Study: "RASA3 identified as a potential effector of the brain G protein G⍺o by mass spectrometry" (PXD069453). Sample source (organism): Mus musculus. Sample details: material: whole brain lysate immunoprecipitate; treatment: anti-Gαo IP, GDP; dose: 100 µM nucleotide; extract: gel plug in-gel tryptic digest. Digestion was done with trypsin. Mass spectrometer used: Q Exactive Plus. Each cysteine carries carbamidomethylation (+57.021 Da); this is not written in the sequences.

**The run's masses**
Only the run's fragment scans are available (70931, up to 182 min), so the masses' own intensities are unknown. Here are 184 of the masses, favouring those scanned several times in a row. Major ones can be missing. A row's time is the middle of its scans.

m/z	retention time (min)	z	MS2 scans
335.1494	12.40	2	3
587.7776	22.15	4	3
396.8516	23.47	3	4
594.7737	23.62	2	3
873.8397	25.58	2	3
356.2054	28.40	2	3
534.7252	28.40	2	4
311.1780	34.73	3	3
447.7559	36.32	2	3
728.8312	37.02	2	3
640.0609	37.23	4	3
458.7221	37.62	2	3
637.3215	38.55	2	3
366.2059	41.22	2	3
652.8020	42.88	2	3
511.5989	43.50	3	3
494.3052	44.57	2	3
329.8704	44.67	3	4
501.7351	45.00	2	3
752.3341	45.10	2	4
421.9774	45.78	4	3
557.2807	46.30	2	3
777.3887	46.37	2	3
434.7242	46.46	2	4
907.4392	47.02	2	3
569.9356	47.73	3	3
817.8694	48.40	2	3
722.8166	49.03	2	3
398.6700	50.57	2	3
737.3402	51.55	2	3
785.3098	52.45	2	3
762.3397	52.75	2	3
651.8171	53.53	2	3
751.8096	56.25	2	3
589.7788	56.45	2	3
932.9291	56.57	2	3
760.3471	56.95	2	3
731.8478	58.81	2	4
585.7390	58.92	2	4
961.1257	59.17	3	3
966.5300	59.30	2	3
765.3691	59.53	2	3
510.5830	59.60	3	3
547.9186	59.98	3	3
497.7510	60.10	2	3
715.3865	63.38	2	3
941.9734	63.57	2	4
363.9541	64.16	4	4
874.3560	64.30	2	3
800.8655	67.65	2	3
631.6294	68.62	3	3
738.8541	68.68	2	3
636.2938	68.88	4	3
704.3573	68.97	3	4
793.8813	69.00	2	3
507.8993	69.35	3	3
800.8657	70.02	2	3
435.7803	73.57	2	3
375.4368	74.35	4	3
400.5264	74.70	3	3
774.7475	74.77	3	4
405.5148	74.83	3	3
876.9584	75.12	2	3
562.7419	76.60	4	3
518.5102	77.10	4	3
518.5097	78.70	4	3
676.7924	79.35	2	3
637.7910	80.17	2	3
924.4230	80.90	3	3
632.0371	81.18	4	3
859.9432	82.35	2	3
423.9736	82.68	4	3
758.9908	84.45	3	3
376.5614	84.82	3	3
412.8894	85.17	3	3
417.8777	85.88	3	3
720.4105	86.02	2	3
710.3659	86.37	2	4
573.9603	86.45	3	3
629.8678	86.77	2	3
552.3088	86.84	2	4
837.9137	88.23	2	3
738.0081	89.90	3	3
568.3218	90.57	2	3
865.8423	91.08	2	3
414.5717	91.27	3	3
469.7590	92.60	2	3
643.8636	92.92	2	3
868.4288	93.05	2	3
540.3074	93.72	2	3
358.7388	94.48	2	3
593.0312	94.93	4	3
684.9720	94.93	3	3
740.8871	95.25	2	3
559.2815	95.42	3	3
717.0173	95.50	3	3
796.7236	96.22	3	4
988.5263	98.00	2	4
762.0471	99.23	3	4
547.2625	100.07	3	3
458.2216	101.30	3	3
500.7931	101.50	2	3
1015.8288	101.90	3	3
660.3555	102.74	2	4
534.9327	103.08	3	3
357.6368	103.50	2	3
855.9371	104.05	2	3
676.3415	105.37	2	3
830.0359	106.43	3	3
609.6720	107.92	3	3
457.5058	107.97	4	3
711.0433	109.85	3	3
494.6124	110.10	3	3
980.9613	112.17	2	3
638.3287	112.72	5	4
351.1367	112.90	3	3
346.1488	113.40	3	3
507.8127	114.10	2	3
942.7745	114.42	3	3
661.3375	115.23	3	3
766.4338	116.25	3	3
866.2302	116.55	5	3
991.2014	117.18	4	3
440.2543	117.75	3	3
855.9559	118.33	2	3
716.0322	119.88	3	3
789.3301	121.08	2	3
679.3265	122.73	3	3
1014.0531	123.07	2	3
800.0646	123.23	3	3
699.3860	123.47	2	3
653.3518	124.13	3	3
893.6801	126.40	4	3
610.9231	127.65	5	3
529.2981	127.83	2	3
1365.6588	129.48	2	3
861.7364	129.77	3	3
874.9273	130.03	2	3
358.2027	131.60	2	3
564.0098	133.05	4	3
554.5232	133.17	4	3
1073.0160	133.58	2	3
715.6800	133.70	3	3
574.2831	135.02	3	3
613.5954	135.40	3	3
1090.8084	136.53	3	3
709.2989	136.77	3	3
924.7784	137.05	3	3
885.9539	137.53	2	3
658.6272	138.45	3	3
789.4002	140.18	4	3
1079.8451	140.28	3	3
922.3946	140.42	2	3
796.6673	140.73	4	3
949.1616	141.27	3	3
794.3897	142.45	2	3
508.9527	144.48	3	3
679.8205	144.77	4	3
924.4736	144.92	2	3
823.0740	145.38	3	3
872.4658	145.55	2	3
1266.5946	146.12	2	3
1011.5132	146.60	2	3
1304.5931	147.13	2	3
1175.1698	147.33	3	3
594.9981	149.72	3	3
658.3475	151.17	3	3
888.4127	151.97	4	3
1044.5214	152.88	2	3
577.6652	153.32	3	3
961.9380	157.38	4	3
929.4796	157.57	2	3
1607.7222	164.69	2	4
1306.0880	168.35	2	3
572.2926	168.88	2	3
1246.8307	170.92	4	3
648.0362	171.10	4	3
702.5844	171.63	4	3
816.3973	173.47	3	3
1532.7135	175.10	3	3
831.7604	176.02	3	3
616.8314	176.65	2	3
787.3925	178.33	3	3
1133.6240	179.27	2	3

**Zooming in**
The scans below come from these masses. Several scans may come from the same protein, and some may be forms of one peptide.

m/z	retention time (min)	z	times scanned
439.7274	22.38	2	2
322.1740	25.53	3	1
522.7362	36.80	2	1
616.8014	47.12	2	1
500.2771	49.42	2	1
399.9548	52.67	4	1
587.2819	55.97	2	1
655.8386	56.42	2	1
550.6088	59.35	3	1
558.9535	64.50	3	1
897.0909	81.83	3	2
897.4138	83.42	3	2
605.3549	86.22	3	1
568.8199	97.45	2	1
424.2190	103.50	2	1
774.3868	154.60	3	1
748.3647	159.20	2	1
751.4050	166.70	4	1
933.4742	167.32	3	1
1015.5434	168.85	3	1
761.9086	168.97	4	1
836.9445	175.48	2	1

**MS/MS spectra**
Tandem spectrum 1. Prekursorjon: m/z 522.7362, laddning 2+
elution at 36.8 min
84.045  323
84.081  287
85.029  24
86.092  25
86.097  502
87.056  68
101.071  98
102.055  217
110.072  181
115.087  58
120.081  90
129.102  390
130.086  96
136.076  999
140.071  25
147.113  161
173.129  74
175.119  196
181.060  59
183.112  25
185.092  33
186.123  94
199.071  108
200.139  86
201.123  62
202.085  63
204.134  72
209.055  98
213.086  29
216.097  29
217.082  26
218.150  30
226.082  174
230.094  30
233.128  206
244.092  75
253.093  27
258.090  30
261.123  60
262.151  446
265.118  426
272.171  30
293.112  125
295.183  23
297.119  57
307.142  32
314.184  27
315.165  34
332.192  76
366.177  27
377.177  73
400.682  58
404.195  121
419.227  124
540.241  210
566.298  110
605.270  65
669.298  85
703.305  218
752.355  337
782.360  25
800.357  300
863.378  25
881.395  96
Shortlist:
- YEGEFSQGK	confident, 99%
Protein: MORN repeat-containing protein 4 (Morn4, Q6PGF2)
Fragment matches:
147.113  y1
204.134  y2
332.192  y3
419.227  y4
566.298  y5
752.355  y7
881.395  y8
293.112  b2
129.102  y1-H2O
130.086  y1-NH3
186.123  y2-H2O
314.184  y3-H2O
315.165  y3-NH3
265.118  a2
84.045  E-H2O immonium
84.081  K-NH3 immonium
101.071  Q immonium
102.055  E immonium
120.081  F immonium
136.076  Y immonium

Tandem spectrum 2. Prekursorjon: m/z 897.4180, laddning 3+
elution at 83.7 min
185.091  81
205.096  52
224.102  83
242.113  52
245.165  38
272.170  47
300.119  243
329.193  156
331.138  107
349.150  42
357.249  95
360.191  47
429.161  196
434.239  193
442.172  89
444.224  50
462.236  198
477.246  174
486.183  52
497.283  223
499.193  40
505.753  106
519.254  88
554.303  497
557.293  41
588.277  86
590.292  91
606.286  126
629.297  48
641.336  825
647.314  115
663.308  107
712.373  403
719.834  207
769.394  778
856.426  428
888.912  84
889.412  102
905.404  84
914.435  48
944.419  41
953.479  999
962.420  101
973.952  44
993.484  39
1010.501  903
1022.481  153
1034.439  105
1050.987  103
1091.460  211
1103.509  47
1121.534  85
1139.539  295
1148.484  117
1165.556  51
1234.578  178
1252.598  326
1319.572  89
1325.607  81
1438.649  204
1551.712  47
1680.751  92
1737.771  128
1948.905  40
Shortlist: no reliable match

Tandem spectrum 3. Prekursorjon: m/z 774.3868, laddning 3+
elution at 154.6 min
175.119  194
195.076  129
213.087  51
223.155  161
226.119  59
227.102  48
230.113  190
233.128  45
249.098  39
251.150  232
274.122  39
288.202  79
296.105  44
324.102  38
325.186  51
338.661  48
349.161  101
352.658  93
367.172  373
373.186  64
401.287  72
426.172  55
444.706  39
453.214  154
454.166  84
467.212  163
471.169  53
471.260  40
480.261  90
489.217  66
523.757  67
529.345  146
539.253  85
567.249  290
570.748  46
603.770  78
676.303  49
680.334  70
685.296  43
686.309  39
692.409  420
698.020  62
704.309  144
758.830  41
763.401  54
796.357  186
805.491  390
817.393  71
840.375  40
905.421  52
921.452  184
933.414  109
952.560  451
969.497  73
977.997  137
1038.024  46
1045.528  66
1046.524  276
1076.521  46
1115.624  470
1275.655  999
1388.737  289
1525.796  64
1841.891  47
Shortlist:
- TQHLSNDHICYFLYQILR	confident, 99%
Protein: Mitogen-activated protein kinase 1 (Mapk1, P63085)
Fragment matches:
175.119  y1
288.202  y2
401.287  y3
529.345  y4
692.409  y5
805.491  y6
952.560  y7
1115.624  y8
1275.655  y9
1388.737  y10
1525.796  y11
763.401  y11++
1841.891  y14
921.452  y14++
977.997  y15++
1046.524  y16++
698.020  y16+++
230.113  b2
367.172  b3
480.261  b4
796.357  b7
933.414  b8
467.212  b8++
523.757  b9++
603.770  b10++
685.296  b11++
758.830  b12++
213.087  b2-NH3
349.161  b3-H2O
905.421  a8
223.155  int HL-CO
251.150  int HL
274.122  int IC
296.105  int CY-CO
324.102  int CY
454.166  int SNDH
471.169  int CYF

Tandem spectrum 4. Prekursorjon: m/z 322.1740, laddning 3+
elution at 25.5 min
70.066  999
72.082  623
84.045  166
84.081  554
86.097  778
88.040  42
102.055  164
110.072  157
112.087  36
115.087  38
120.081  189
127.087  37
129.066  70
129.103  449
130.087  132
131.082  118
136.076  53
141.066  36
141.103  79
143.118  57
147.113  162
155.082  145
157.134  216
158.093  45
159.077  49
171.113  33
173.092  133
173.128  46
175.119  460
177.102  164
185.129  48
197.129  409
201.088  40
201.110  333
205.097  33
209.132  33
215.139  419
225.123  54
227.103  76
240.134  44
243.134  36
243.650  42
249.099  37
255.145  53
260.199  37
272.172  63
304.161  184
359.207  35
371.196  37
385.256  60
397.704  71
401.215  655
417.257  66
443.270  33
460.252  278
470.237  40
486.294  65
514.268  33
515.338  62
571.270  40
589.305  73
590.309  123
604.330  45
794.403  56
Shortlist: no reliable match

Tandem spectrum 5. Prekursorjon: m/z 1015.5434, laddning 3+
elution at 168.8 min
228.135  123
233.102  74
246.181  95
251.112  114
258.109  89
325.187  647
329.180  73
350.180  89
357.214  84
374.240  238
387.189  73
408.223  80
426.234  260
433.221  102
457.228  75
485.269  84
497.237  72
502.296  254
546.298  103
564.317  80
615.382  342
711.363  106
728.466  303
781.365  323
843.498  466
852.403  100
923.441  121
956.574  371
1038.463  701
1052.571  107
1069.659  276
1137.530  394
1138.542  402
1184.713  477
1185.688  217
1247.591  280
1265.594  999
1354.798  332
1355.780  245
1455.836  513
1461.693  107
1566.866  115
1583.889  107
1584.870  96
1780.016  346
Shortlist:
- (ac)-AHVTLGCAADVQPVQTGLDLLDILQQVK	fairly confident, 85%
Protein: 2',3'-cyclic-nucleotide 3'-phosphodiesterase (Cnp, P16330)
Fragment matches:
246.181  y2
374.240  y3
502.296  y4
615.382  y5
728.466  y6
843.498  y7
956.574  y8
1069.659  y9
1354.798  y12
1455.836  y13
1583.889  y14
1780.016  y16
251.112  b2
350.180  b3
564.317  b5
781.365  b7
852.403  b8
923.441  b9
1038.463  b10
1137.530  b11
1265.594  b12
1461.693  b14
357.214  y3-NH3
485.269  y4-NH3
1566.866  y14-NH3
1052.571  y19-H2O++
233.102  b2-H2O
433.221  b4-H2O
546.298  b5-H2O
1247.591  b12-H2O
228.135  int VQ
258.109  int AAD
325.187  int VQP
329.180  int VQT
387.189  int TGLD
426.234  int PVQT
457.228  int DLLD
1138.542  b11 isotope

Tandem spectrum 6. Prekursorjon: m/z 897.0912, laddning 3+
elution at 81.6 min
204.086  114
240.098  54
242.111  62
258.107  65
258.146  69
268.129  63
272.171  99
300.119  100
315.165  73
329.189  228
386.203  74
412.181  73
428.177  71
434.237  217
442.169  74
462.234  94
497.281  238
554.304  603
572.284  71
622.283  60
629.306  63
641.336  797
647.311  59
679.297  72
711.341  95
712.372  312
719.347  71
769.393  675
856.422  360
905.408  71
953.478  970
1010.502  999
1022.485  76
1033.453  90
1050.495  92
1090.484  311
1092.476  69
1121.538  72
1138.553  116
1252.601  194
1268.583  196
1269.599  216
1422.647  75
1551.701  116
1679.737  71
Shortlist: no confident match

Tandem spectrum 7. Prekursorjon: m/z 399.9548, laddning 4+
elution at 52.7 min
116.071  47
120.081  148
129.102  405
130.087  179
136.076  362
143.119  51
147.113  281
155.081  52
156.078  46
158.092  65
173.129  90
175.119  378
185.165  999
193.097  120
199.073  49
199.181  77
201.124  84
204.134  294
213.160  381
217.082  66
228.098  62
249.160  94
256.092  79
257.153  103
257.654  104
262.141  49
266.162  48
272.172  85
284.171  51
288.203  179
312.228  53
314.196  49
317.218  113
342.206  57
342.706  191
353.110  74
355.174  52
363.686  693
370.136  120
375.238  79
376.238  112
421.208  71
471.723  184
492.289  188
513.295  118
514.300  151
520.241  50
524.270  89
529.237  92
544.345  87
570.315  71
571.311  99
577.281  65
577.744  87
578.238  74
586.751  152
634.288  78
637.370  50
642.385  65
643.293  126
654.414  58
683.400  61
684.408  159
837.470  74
Shortlist:
- VLVLDDTN(deam)HERER	fairly confident, 95%
Protein: 2',3'-cyclic-nucleotide 3'-phosphodiesterase (Cnp, P16330)
Fragment matches:
175.119  y1
363.686  y5++
471.723  y7++
529.237  y8++
586.751  y9++
643.293  y10++
213.160  b2
312.228  b3
158.092  y1-NH3
355.174  y5-NH3++
577.744  y9-H2O++
578.238  y9-NH3++
634.288  y10-H2O++
185.165  a2

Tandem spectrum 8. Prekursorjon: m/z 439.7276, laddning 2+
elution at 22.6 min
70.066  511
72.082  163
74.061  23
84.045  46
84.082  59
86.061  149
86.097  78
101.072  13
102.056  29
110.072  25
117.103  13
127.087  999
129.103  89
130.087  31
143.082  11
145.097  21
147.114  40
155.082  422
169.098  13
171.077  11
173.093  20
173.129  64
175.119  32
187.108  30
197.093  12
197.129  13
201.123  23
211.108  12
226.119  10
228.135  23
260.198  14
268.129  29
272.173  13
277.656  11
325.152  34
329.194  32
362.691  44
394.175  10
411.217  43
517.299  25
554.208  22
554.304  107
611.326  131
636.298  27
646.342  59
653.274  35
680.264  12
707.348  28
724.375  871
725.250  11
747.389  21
Shortlist: unknown

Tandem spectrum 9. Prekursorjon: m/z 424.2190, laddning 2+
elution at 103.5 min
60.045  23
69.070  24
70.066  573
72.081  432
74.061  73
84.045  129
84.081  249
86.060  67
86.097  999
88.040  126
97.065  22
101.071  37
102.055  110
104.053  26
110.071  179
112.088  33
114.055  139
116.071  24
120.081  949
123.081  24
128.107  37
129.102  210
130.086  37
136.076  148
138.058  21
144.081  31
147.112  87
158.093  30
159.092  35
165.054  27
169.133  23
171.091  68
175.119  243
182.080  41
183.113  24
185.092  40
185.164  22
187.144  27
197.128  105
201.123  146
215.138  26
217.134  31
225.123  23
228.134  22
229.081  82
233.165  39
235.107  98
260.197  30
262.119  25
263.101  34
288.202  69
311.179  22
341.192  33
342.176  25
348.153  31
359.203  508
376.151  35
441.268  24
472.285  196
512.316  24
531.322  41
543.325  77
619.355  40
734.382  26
Shortlist:
- (ac)-ADFLPSR	confident, 99%
Protein: Guanine nucleotide-binding protein subunit alpha-13 (Gna13, P27601)
Fragment matches:
175.119  y1
359.203  y3
472.285  y4
619.355  y5
734.382  y6
114.055  b1
229.081  b2
376.151  b3
158.093  y1-NH3
341.192  y3-H2O
342.176  y3-NH3
228.134  y4-NH3++
86.060  a1
348.153  a3
185.092  int PS
235.107  int DF-CO
263.101  int DF
60.045  S immonium
70.066  P immonium
86.097  L/I immonium
88.040  D immonium
112.088  R-NH3 immonium
120.081  F immonium

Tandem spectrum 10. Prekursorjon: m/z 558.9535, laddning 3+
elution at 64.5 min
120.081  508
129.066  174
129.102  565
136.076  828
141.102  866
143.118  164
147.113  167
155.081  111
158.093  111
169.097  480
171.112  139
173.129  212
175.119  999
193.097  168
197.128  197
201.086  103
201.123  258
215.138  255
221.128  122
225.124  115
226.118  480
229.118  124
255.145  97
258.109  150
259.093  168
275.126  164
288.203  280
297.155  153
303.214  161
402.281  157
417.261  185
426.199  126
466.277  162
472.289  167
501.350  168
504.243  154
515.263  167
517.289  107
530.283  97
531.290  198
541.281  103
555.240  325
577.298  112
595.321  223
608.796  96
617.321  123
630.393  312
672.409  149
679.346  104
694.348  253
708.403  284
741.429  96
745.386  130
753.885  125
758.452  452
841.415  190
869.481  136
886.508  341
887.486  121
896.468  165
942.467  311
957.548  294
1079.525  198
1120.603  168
Shortlist:
- (+26)-AAGAEEYAQQEVVKR	fairly confident, 90%
Protein: 2',3'-cyclic-nucleotide 3'-phosphodiesterase (Cnp, P16330)
Fragment matches:
175.119  y1
303.214  y2
402.281  y3
501.350  y4
630.393  y5
758.452  y6
886.508  y7
957.548  y8
1120.603  y9
753.885  y13++
169.097  b2
226.118  b3
297.155  b4
426.199  b5
555.240  b6
158.093  y1-NH3
741.429  y6-NH3
869.481  y7-NH3
141.102  a2
129.066  int AG
201.086  int AE
201.123  int EV-CO
229.118  int EV
258.109  int QE
259.093  int EE
136.076  Y immonium

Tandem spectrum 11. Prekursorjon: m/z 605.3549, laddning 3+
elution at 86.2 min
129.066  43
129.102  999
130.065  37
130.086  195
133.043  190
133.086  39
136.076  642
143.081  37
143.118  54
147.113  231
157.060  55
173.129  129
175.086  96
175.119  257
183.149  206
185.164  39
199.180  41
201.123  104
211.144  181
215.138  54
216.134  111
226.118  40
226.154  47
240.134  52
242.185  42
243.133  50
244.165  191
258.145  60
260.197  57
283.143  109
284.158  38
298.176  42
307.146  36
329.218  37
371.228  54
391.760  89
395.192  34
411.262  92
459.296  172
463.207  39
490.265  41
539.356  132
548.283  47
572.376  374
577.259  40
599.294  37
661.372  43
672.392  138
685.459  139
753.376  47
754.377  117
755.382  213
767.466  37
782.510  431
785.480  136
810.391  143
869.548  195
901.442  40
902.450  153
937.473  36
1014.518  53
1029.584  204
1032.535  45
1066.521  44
Shortlist: unassigned

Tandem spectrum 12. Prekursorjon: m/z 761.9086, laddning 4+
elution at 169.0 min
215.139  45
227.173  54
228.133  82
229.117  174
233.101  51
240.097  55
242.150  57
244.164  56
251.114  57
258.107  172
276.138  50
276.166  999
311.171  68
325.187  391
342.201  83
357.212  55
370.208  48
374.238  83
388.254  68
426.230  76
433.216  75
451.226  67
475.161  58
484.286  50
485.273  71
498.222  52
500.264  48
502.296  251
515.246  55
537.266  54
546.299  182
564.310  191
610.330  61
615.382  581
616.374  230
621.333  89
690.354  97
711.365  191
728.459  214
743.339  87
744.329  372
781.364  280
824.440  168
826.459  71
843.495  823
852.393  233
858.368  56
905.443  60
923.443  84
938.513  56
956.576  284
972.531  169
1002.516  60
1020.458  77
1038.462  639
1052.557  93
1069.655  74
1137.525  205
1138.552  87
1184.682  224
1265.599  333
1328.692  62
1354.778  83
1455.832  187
Same neutral mass as scan 5, at another charge and at about the same time. Recurring here: scan 5's y4, y5, y6, y7, y8, y9, y12 and y13.
Shortlist:
- (ac)-AHVTLGCAADVQPVQTGLDLLDILQQVK	fairly confident, 90%
Protein: 2',3'-cyclic-nucleotide 3'-phosphodiesterase (Cnp, P16330)
Fragment matches:
374.238  y3
502.296  y4
615.382  y5
728.459  y6
843.495  y7
956.576  y8
1069.655  y9
1184.682  y10
1354.778  y12
1455.832  y13
251.114  b2
451.226  b4
564.310  b5
621.333  b6
311.171  b6++
781.364  b7
852.393  b8
923.443  b9
1038.462  b10
1137.525  b11
1265.599  b12
357.212  y3-NH3
484.286  y4-H2O
485.273  y4-NH3
826.459  y7-NH3
233.101  b2-H2O
433.216  b4-H2O
546.299  b5-H2O
905.443  b9-H2O
1020.458  b10-H2O
215.139  int TL
227.173  int LL
228.133  int VQ
229.117  int LD
242.150  int LQ
258.107  int AAD
325.187  int VQP
342.201  int LDL
370.208  int LQQ
426.230  int PVQT

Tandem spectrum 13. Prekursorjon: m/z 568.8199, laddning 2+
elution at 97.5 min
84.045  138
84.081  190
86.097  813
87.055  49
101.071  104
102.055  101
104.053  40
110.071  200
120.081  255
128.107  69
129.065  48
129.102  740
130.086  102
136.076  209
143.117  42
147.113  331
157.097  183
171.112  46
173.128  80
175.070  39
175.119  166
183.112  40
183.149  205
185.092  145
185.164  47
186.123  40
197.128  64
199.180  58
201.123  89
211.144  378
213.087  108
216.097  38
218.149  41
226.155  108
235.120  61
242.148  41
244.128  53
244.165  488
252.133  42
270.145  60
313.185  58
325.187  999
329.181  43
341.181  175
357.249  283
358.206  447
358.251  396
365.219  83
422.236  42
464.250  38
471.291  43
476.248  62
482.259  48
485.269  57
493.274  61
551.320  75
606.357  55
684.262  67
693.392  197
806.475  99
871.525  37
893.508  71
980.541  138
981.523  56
Shortlist:
- GVSSLSIQFAK	confident, 99%
Protein: F-actin-uncapping protein LRRC16A (Carmil1, Q6EDY6)
Fragment matches:
147.113  y1
218.149  y2
365.219  y3
493.274  y4
606.357  y5
693.392  y6
806.475  y7
893.508  y8
980.541  y9
157.097  b2
244.128  b3
130.086  y1-NH3
201.123  y2-NH3
476.248  y4-NH3
482.259  y9-NH3++
129.102  a2
329.181  int SIQ
84.045  Q-NH3 immonium
84.081  K-NH3 immonium
86.097  L/I immonium
101.071  Q immonium
120.081  F immonium

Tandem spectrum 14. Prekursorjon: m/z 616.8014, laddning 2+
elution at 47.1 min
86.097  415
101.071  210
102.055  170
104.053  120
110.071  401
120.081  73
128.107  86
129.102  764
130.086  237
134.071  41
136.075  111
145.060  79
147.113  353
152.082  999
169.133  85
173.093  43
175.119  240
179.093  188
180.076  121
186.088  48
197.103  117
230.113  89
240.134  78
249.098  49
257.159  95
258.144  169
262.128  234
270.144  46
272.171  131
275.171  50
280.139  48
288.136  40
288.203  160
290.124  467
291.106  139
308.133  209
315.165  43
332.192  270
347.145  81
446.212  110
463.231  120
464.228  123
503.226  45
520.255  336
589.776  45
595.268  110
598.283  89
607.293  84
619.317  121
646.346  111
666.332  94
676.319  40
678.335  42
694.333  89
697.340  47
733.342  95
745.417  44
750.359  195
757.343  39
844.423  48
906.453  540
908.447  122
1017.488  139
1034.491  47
Shortlist: not identified

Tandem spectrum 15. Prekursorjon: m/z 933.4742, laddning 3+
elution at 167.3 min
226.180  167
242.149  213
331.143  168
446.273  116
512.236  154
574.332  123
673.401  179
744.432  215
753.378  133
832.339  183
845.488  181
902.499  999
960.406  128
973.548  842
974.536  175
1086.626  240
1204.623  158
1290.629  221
Shortlist:
- GTEQGEMVQPGDEILQLAGTAVQGLTR	fairly confident, 90%
Protein: Pro-interleukin-16 (Il16, O54824)
Fragment matches:
446.273  y4
574.332  y5
673.401  y6
744.432  y7
845.488  y8
902.499  y9
973.548  y10
1086.626  y11
832.339  b8
960.406  b9
242.149  int LQ
512.236  int PGDEI

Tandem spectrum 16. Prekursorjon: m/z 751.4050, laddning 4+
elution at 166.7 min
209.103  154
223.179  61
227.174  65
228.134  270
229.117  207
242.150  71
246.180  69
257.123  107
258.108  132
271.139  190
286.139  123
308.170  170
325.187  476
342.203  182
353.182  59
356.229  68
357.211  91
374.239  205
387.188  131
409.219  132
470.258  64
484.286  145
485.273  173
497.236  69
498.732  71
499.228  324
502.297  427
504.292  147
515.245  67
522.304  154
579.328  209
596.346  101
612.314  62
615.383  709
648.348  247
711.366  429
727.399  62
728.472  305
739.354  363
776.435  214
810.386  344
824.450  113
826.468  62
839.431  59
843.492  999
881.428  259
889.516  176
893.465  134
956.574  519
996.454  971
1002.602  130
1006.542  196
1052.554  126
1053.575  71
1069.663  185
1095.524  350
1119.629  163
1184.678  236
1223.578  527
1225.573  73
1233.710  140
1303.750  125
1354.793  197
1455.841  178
Compared with scan 12, this peptide measures about 42.01 Da lighter. The peaks in common include scan 12's y5, y6, y7, y8, y9, y10, y12 and y13. Moved by the same mass: scan 12's b2 to 209.103, b4 to 409.219, b5 to 522.304, b6 to 579.328, b7 to 739.354.
Shortlist:
- AHVTLGCAADVQPVQTGLDLLDILQQVK	confident, 99%
Protein: 2',3'-cyclic-nucleotide 3'-phosphodiesterase (Cnp, P16330)
Fragment matches:
246.180  y2
374.239  y3
502.297  y4
615.383  y5
728.472  y6
843.492  y7
956.574  y8
1069.663  y9
1184.678  y10
1354.793  y12
1455.841  y13
209.103  b2
308.170  b3
409.219  b4
522.304  b5
579.328  b6
739.354  b7
810.386  b8
881.428  b9
996.454  b10
498.732  b10++
1095.524  b11
1223.578  b12
356.229  y3-H2O
357.211  y3-NH3
484.286  y4-H2O
485.273  y4-NH3
826.468  y7-NH3
504.292  b5-H2O
227.174  int LL
228.134  int VQ
229.117  int LD
242.150  int LQ
257.123  int QQ
258.108  int AAD
286.139  int ADV
325.187  int VQP
342.203  int LDL
387.188  int TGLD
470.258  int DILQ

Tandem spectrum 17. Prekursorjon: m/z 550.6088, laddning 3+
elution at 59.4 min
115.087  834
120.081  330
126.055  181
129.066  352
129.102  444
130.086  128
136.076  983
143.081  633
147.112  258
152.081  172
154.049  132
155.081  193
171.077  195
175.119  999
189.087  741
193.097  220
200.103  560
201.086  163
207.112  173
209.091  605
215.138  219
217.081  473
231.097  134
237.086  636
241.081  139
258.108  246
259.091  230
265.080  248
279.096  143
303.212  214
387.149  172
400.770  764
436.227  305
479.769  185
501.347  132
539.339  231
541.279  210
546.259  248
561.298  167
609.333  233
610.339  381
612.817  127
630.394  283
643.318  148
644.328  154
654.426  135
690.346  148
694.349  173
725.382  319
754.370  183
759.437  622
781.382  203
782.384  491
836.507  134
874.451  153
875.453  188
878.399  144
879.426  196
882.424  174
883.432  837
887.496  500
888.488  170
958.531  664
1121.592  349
Compared with scan 10, this peptide measures about 25.03 Da lighter. The peaks in common include that scan's y1, y2, y4 and y5.
Shortlist:
- AAGAEEYAQQ(deam)EVVKR	fairly confident, 95%
Protein: 2',3'-cyclic-nucleotide 3'-phosphodiesterase (Cnp, P16330)
Fragment matches:
175.119  y1
303.212  y2
501.347  y4
630.394  y5
759.437  y6
887.496  y7
958.531  y8
479.769  y8++
1121.592  y9
561.298  y9++
690.346  y11++
754.370  y13++
143.081  b2
200.103  b3
781.382  y14-NH3++
115.087  a2
258.108  int GAE
387.149  int QQ(deam)E
136.076  Y immonium

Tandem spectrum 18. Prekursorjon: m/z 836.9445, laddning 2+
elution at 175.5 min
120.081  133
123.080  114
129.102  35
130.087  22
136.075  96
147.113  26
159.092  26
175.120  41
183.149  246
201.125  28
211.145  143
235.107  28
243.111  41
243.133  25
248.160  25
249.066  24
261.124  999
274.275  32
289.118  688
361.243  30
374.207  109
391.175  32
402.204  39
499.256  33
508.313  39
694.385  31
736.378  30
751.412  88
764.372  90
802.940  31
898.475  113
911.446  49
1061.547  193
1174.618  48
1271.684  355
Shortlist:
- (+26)-DFLPLYFGWFLTK	leaning, 80%
Protein: 2',3'-cyclic-nucleotide 3'-phosphodiesterase (Cnp, P16330), if the peptide is right
Fragment matches:
147.113  y1
248.160  y2
361.243  y3
508.313  y4
694.385  y5
751.412  y6
898.475  y7
1061.547  y8
1174.618  y9
1271.684  y10
289.118  b2
402.204  b3
499.256  b4
129.102  y1-H2O
130.087  y1-NH3
261.124  a2
374.207  a3
183.149  int LP-CO
211.145  int LP
391.175  int FGW
764.372  int PLYFGW
120.081  F immonium
136.075  Y immonium
159.092  W immonium

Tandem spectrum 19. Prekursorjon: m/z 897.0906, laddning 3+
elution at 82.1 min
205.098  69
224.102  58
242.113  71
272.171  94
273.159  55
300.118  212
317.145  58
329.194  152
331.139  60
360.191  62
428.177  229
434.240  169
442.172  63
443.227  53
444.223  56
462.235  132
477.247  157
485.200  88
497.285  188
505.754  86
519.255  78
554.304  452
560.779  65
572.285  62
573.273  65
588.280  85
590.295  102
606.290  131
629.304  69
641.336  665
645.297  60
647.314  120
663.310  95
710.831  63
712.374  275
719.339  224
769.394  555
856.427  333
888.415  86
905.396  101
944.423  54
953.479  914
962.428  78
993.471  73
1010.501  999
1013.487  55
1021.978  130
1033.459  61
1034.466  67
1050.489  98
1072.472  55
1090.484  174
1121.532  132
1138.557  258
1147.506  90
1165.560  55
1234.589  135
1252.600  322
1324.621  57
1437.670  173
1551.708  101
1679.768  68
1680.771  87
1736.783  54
Shortlist: not identified

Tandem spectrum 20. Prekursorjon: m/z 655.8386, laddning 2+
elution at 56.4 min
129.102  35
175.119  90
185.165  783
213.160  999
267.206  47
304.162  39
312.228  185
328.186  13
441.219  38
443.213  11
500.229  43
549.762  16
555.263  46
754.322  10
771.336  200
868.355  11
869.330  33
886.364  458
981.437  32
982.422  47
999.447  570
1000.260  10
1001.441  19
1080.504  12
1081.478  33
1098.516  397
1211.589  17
Compared with scan 7, the neutral mass is about 286.13 Da lighter. Shared peaks include that scan's b2, b3 and y1. Shifted by that mass, divided by the ion's charge: scan 7's y10++ to 500.229 (y8++ here).
Shortlist:
- VLVLDDTNHER	confident, 99%
Protein: 2',3'-cyclic-nucleotide 3'-phosphodiesterase (Cnp, P16330)
Fragment matches:
175.119  y1
304.162  y2
441.219  y3
555.263  y4
771.336  y6
886.364  y7
999.447  y8
500.229  y8++
1098.516  y9
549.762  y9++
213.160  b2
312.228  b3
868.355  y7-H2O
869.330  y7-NH3
981.437  y8-H2O
982.422  y8-NH3
1080.504  y9-H2O
185.165  a2
328.186  int VLD
443.213  int VLDD

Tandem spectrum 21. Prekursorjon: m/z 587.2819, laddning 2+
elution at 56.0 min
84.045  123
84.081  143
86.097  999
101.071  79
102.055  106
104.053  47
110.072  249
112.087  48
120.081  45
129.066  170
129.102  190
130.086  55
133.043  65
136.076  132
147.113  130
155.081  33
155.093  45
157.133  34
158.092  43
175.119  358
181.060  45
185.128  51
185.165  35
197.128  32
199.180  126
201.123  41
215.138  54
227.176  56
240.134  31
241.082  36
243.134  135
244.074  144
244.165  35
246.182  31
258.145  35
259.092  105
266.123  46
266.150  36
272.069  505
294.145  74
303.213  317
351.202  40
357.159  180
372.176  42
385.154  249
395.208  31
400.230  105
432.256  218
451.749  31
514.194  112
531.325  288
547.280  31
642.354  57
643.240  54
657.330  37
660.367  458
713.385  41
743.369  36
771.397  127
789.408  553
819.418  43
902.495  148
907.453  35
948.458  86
Shortlist:
- (pyro)-QCIEEVEKR	confident, 99%
Protein: Active breakpoint cluster region-related protein (Abr, Q5SSL4)
Fragment matches:
175.119  y1
303.213  y2
432.256  y3
531.325  y4
660.367  y5
789.408  y6
395.208  y6++
902.495  y7
451.749  y7++
272.069  b2
385.154  b3
514.194  b4
643.240  b5
158.092  y1-NH3
642.354  y5-H2O
771.397  y6-H2O
84.045  a1
244.074  a2
357.159  a3
215.138  int IE-CO
240.134  int EK-H2O
241.082  int EE-H2O
243.134  int IE
258.145  int EK
259.092  int EE
372.176  int IEE
84.081  K-NH3 immonium
86.097  L/I immonium
101.071  Q immonium
102.055  E immonium
112.087  R-NH3 immonium
133.043  C(cam) immonium

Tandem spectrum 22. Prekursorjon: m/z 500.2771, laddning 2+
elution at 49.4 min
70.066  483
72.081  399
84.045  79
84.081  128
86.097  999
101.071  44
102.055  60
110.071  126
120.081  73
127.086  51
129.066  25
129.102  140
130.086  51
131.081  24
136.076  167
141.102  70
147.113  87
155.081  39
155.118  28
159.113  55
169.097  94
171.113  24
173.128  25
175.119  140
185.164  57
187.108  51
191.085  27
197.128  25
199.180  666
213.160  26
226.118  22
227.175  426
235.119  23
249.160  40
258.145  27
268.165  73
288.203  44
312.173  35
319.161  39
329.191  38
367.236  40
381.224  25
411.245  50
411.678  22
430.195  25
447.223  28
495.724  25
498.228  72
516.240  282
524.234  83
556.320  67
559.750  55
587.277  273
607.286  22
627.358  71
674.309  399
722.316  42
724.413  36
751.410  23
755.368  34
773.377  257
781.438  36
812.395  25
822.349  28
Shortlist: no peptide assigned

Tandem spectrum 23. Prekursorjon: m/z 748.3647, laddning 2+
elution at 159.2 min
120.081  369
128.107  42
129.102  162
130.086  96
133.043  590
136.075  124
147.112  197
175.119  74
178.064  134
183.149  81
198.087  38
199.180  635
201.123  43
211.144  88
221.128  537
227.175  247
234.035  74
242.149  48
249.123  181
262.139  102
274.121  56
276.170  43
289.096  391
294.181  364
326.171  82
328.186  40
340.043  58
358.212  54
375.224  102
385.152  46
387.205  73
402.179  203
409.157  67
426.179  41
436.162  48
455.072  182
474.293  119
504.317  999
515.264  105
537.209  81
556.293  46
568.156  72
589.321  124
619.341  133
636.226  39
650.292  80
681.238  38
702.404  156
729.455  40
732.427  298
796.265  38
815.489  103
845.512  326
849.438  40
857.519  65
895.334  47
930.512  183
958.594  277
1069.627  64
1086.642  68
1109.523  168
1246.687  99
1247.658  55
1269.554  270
Shortlist: no reliable match

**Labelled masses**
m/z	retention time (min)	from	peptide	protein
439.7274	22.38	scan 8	not assigned	-
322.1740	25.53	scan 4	not assigned	-
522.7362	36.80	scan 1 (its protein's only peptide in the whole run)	YEGEFSQGK	Morn4 (rests on one peptide)
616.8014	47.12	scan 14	not assigned	-
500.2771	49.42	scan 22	not assigned	-
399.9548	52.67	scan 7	VLVLDDTN(deam)HERER	Cnp
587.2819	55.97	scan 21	(pyro)-QCIEEVEKR	Abr
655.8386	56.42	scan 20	VLVLDDTNHER	Cnp
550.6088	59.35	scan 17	AAGAEEYAQQ(deam)EVVKR	Cnp
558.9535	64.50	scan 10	(+26)-AAGAEEYAQQEVVKR	Cnp
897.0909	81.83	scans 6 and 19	not assigned	-
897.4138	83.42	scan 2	not assigned	-
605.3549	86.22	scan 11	not assigned	-
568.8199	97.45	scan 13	GVSSLSIQFAK	Carmil1
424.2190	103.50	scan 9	(ac)-ADFLPSR	Gna13
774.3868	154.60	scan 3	TQHLSNDHICYFLYQILR	Mapk1
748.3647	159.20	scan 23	not assigned	-
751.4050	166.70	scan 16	AHVTLGCAADVQPVQTGLDLLDILQQVK	Cnp
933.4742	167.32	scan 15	GTEQGEMVQPGDEILQLAGTAVQGLTR	Il16
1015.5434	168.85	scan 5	(ac)-AHVTLGCAADVQPVQTGLDLLDILQQVK	Cnp
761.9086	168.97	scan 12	(ac)-AHVTLGCAADVQPVQTGLDLLDILQQVK	Cnp
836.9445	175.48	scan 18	(+26)-DFLPLYFGWFLTK (uncertain)	Cnp, if the peptide is right

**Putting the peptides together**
- Scans 5, 7, 10, 12, 16, 17 and 20: 4 peptides of 2',3'-cyclic-nucleotide 3'-phosphodiesterase (Cnp, P16330). These scans cover residues 117-129, 261-275 and 328-355 of its 420 residues. Scan 18 may belong here too.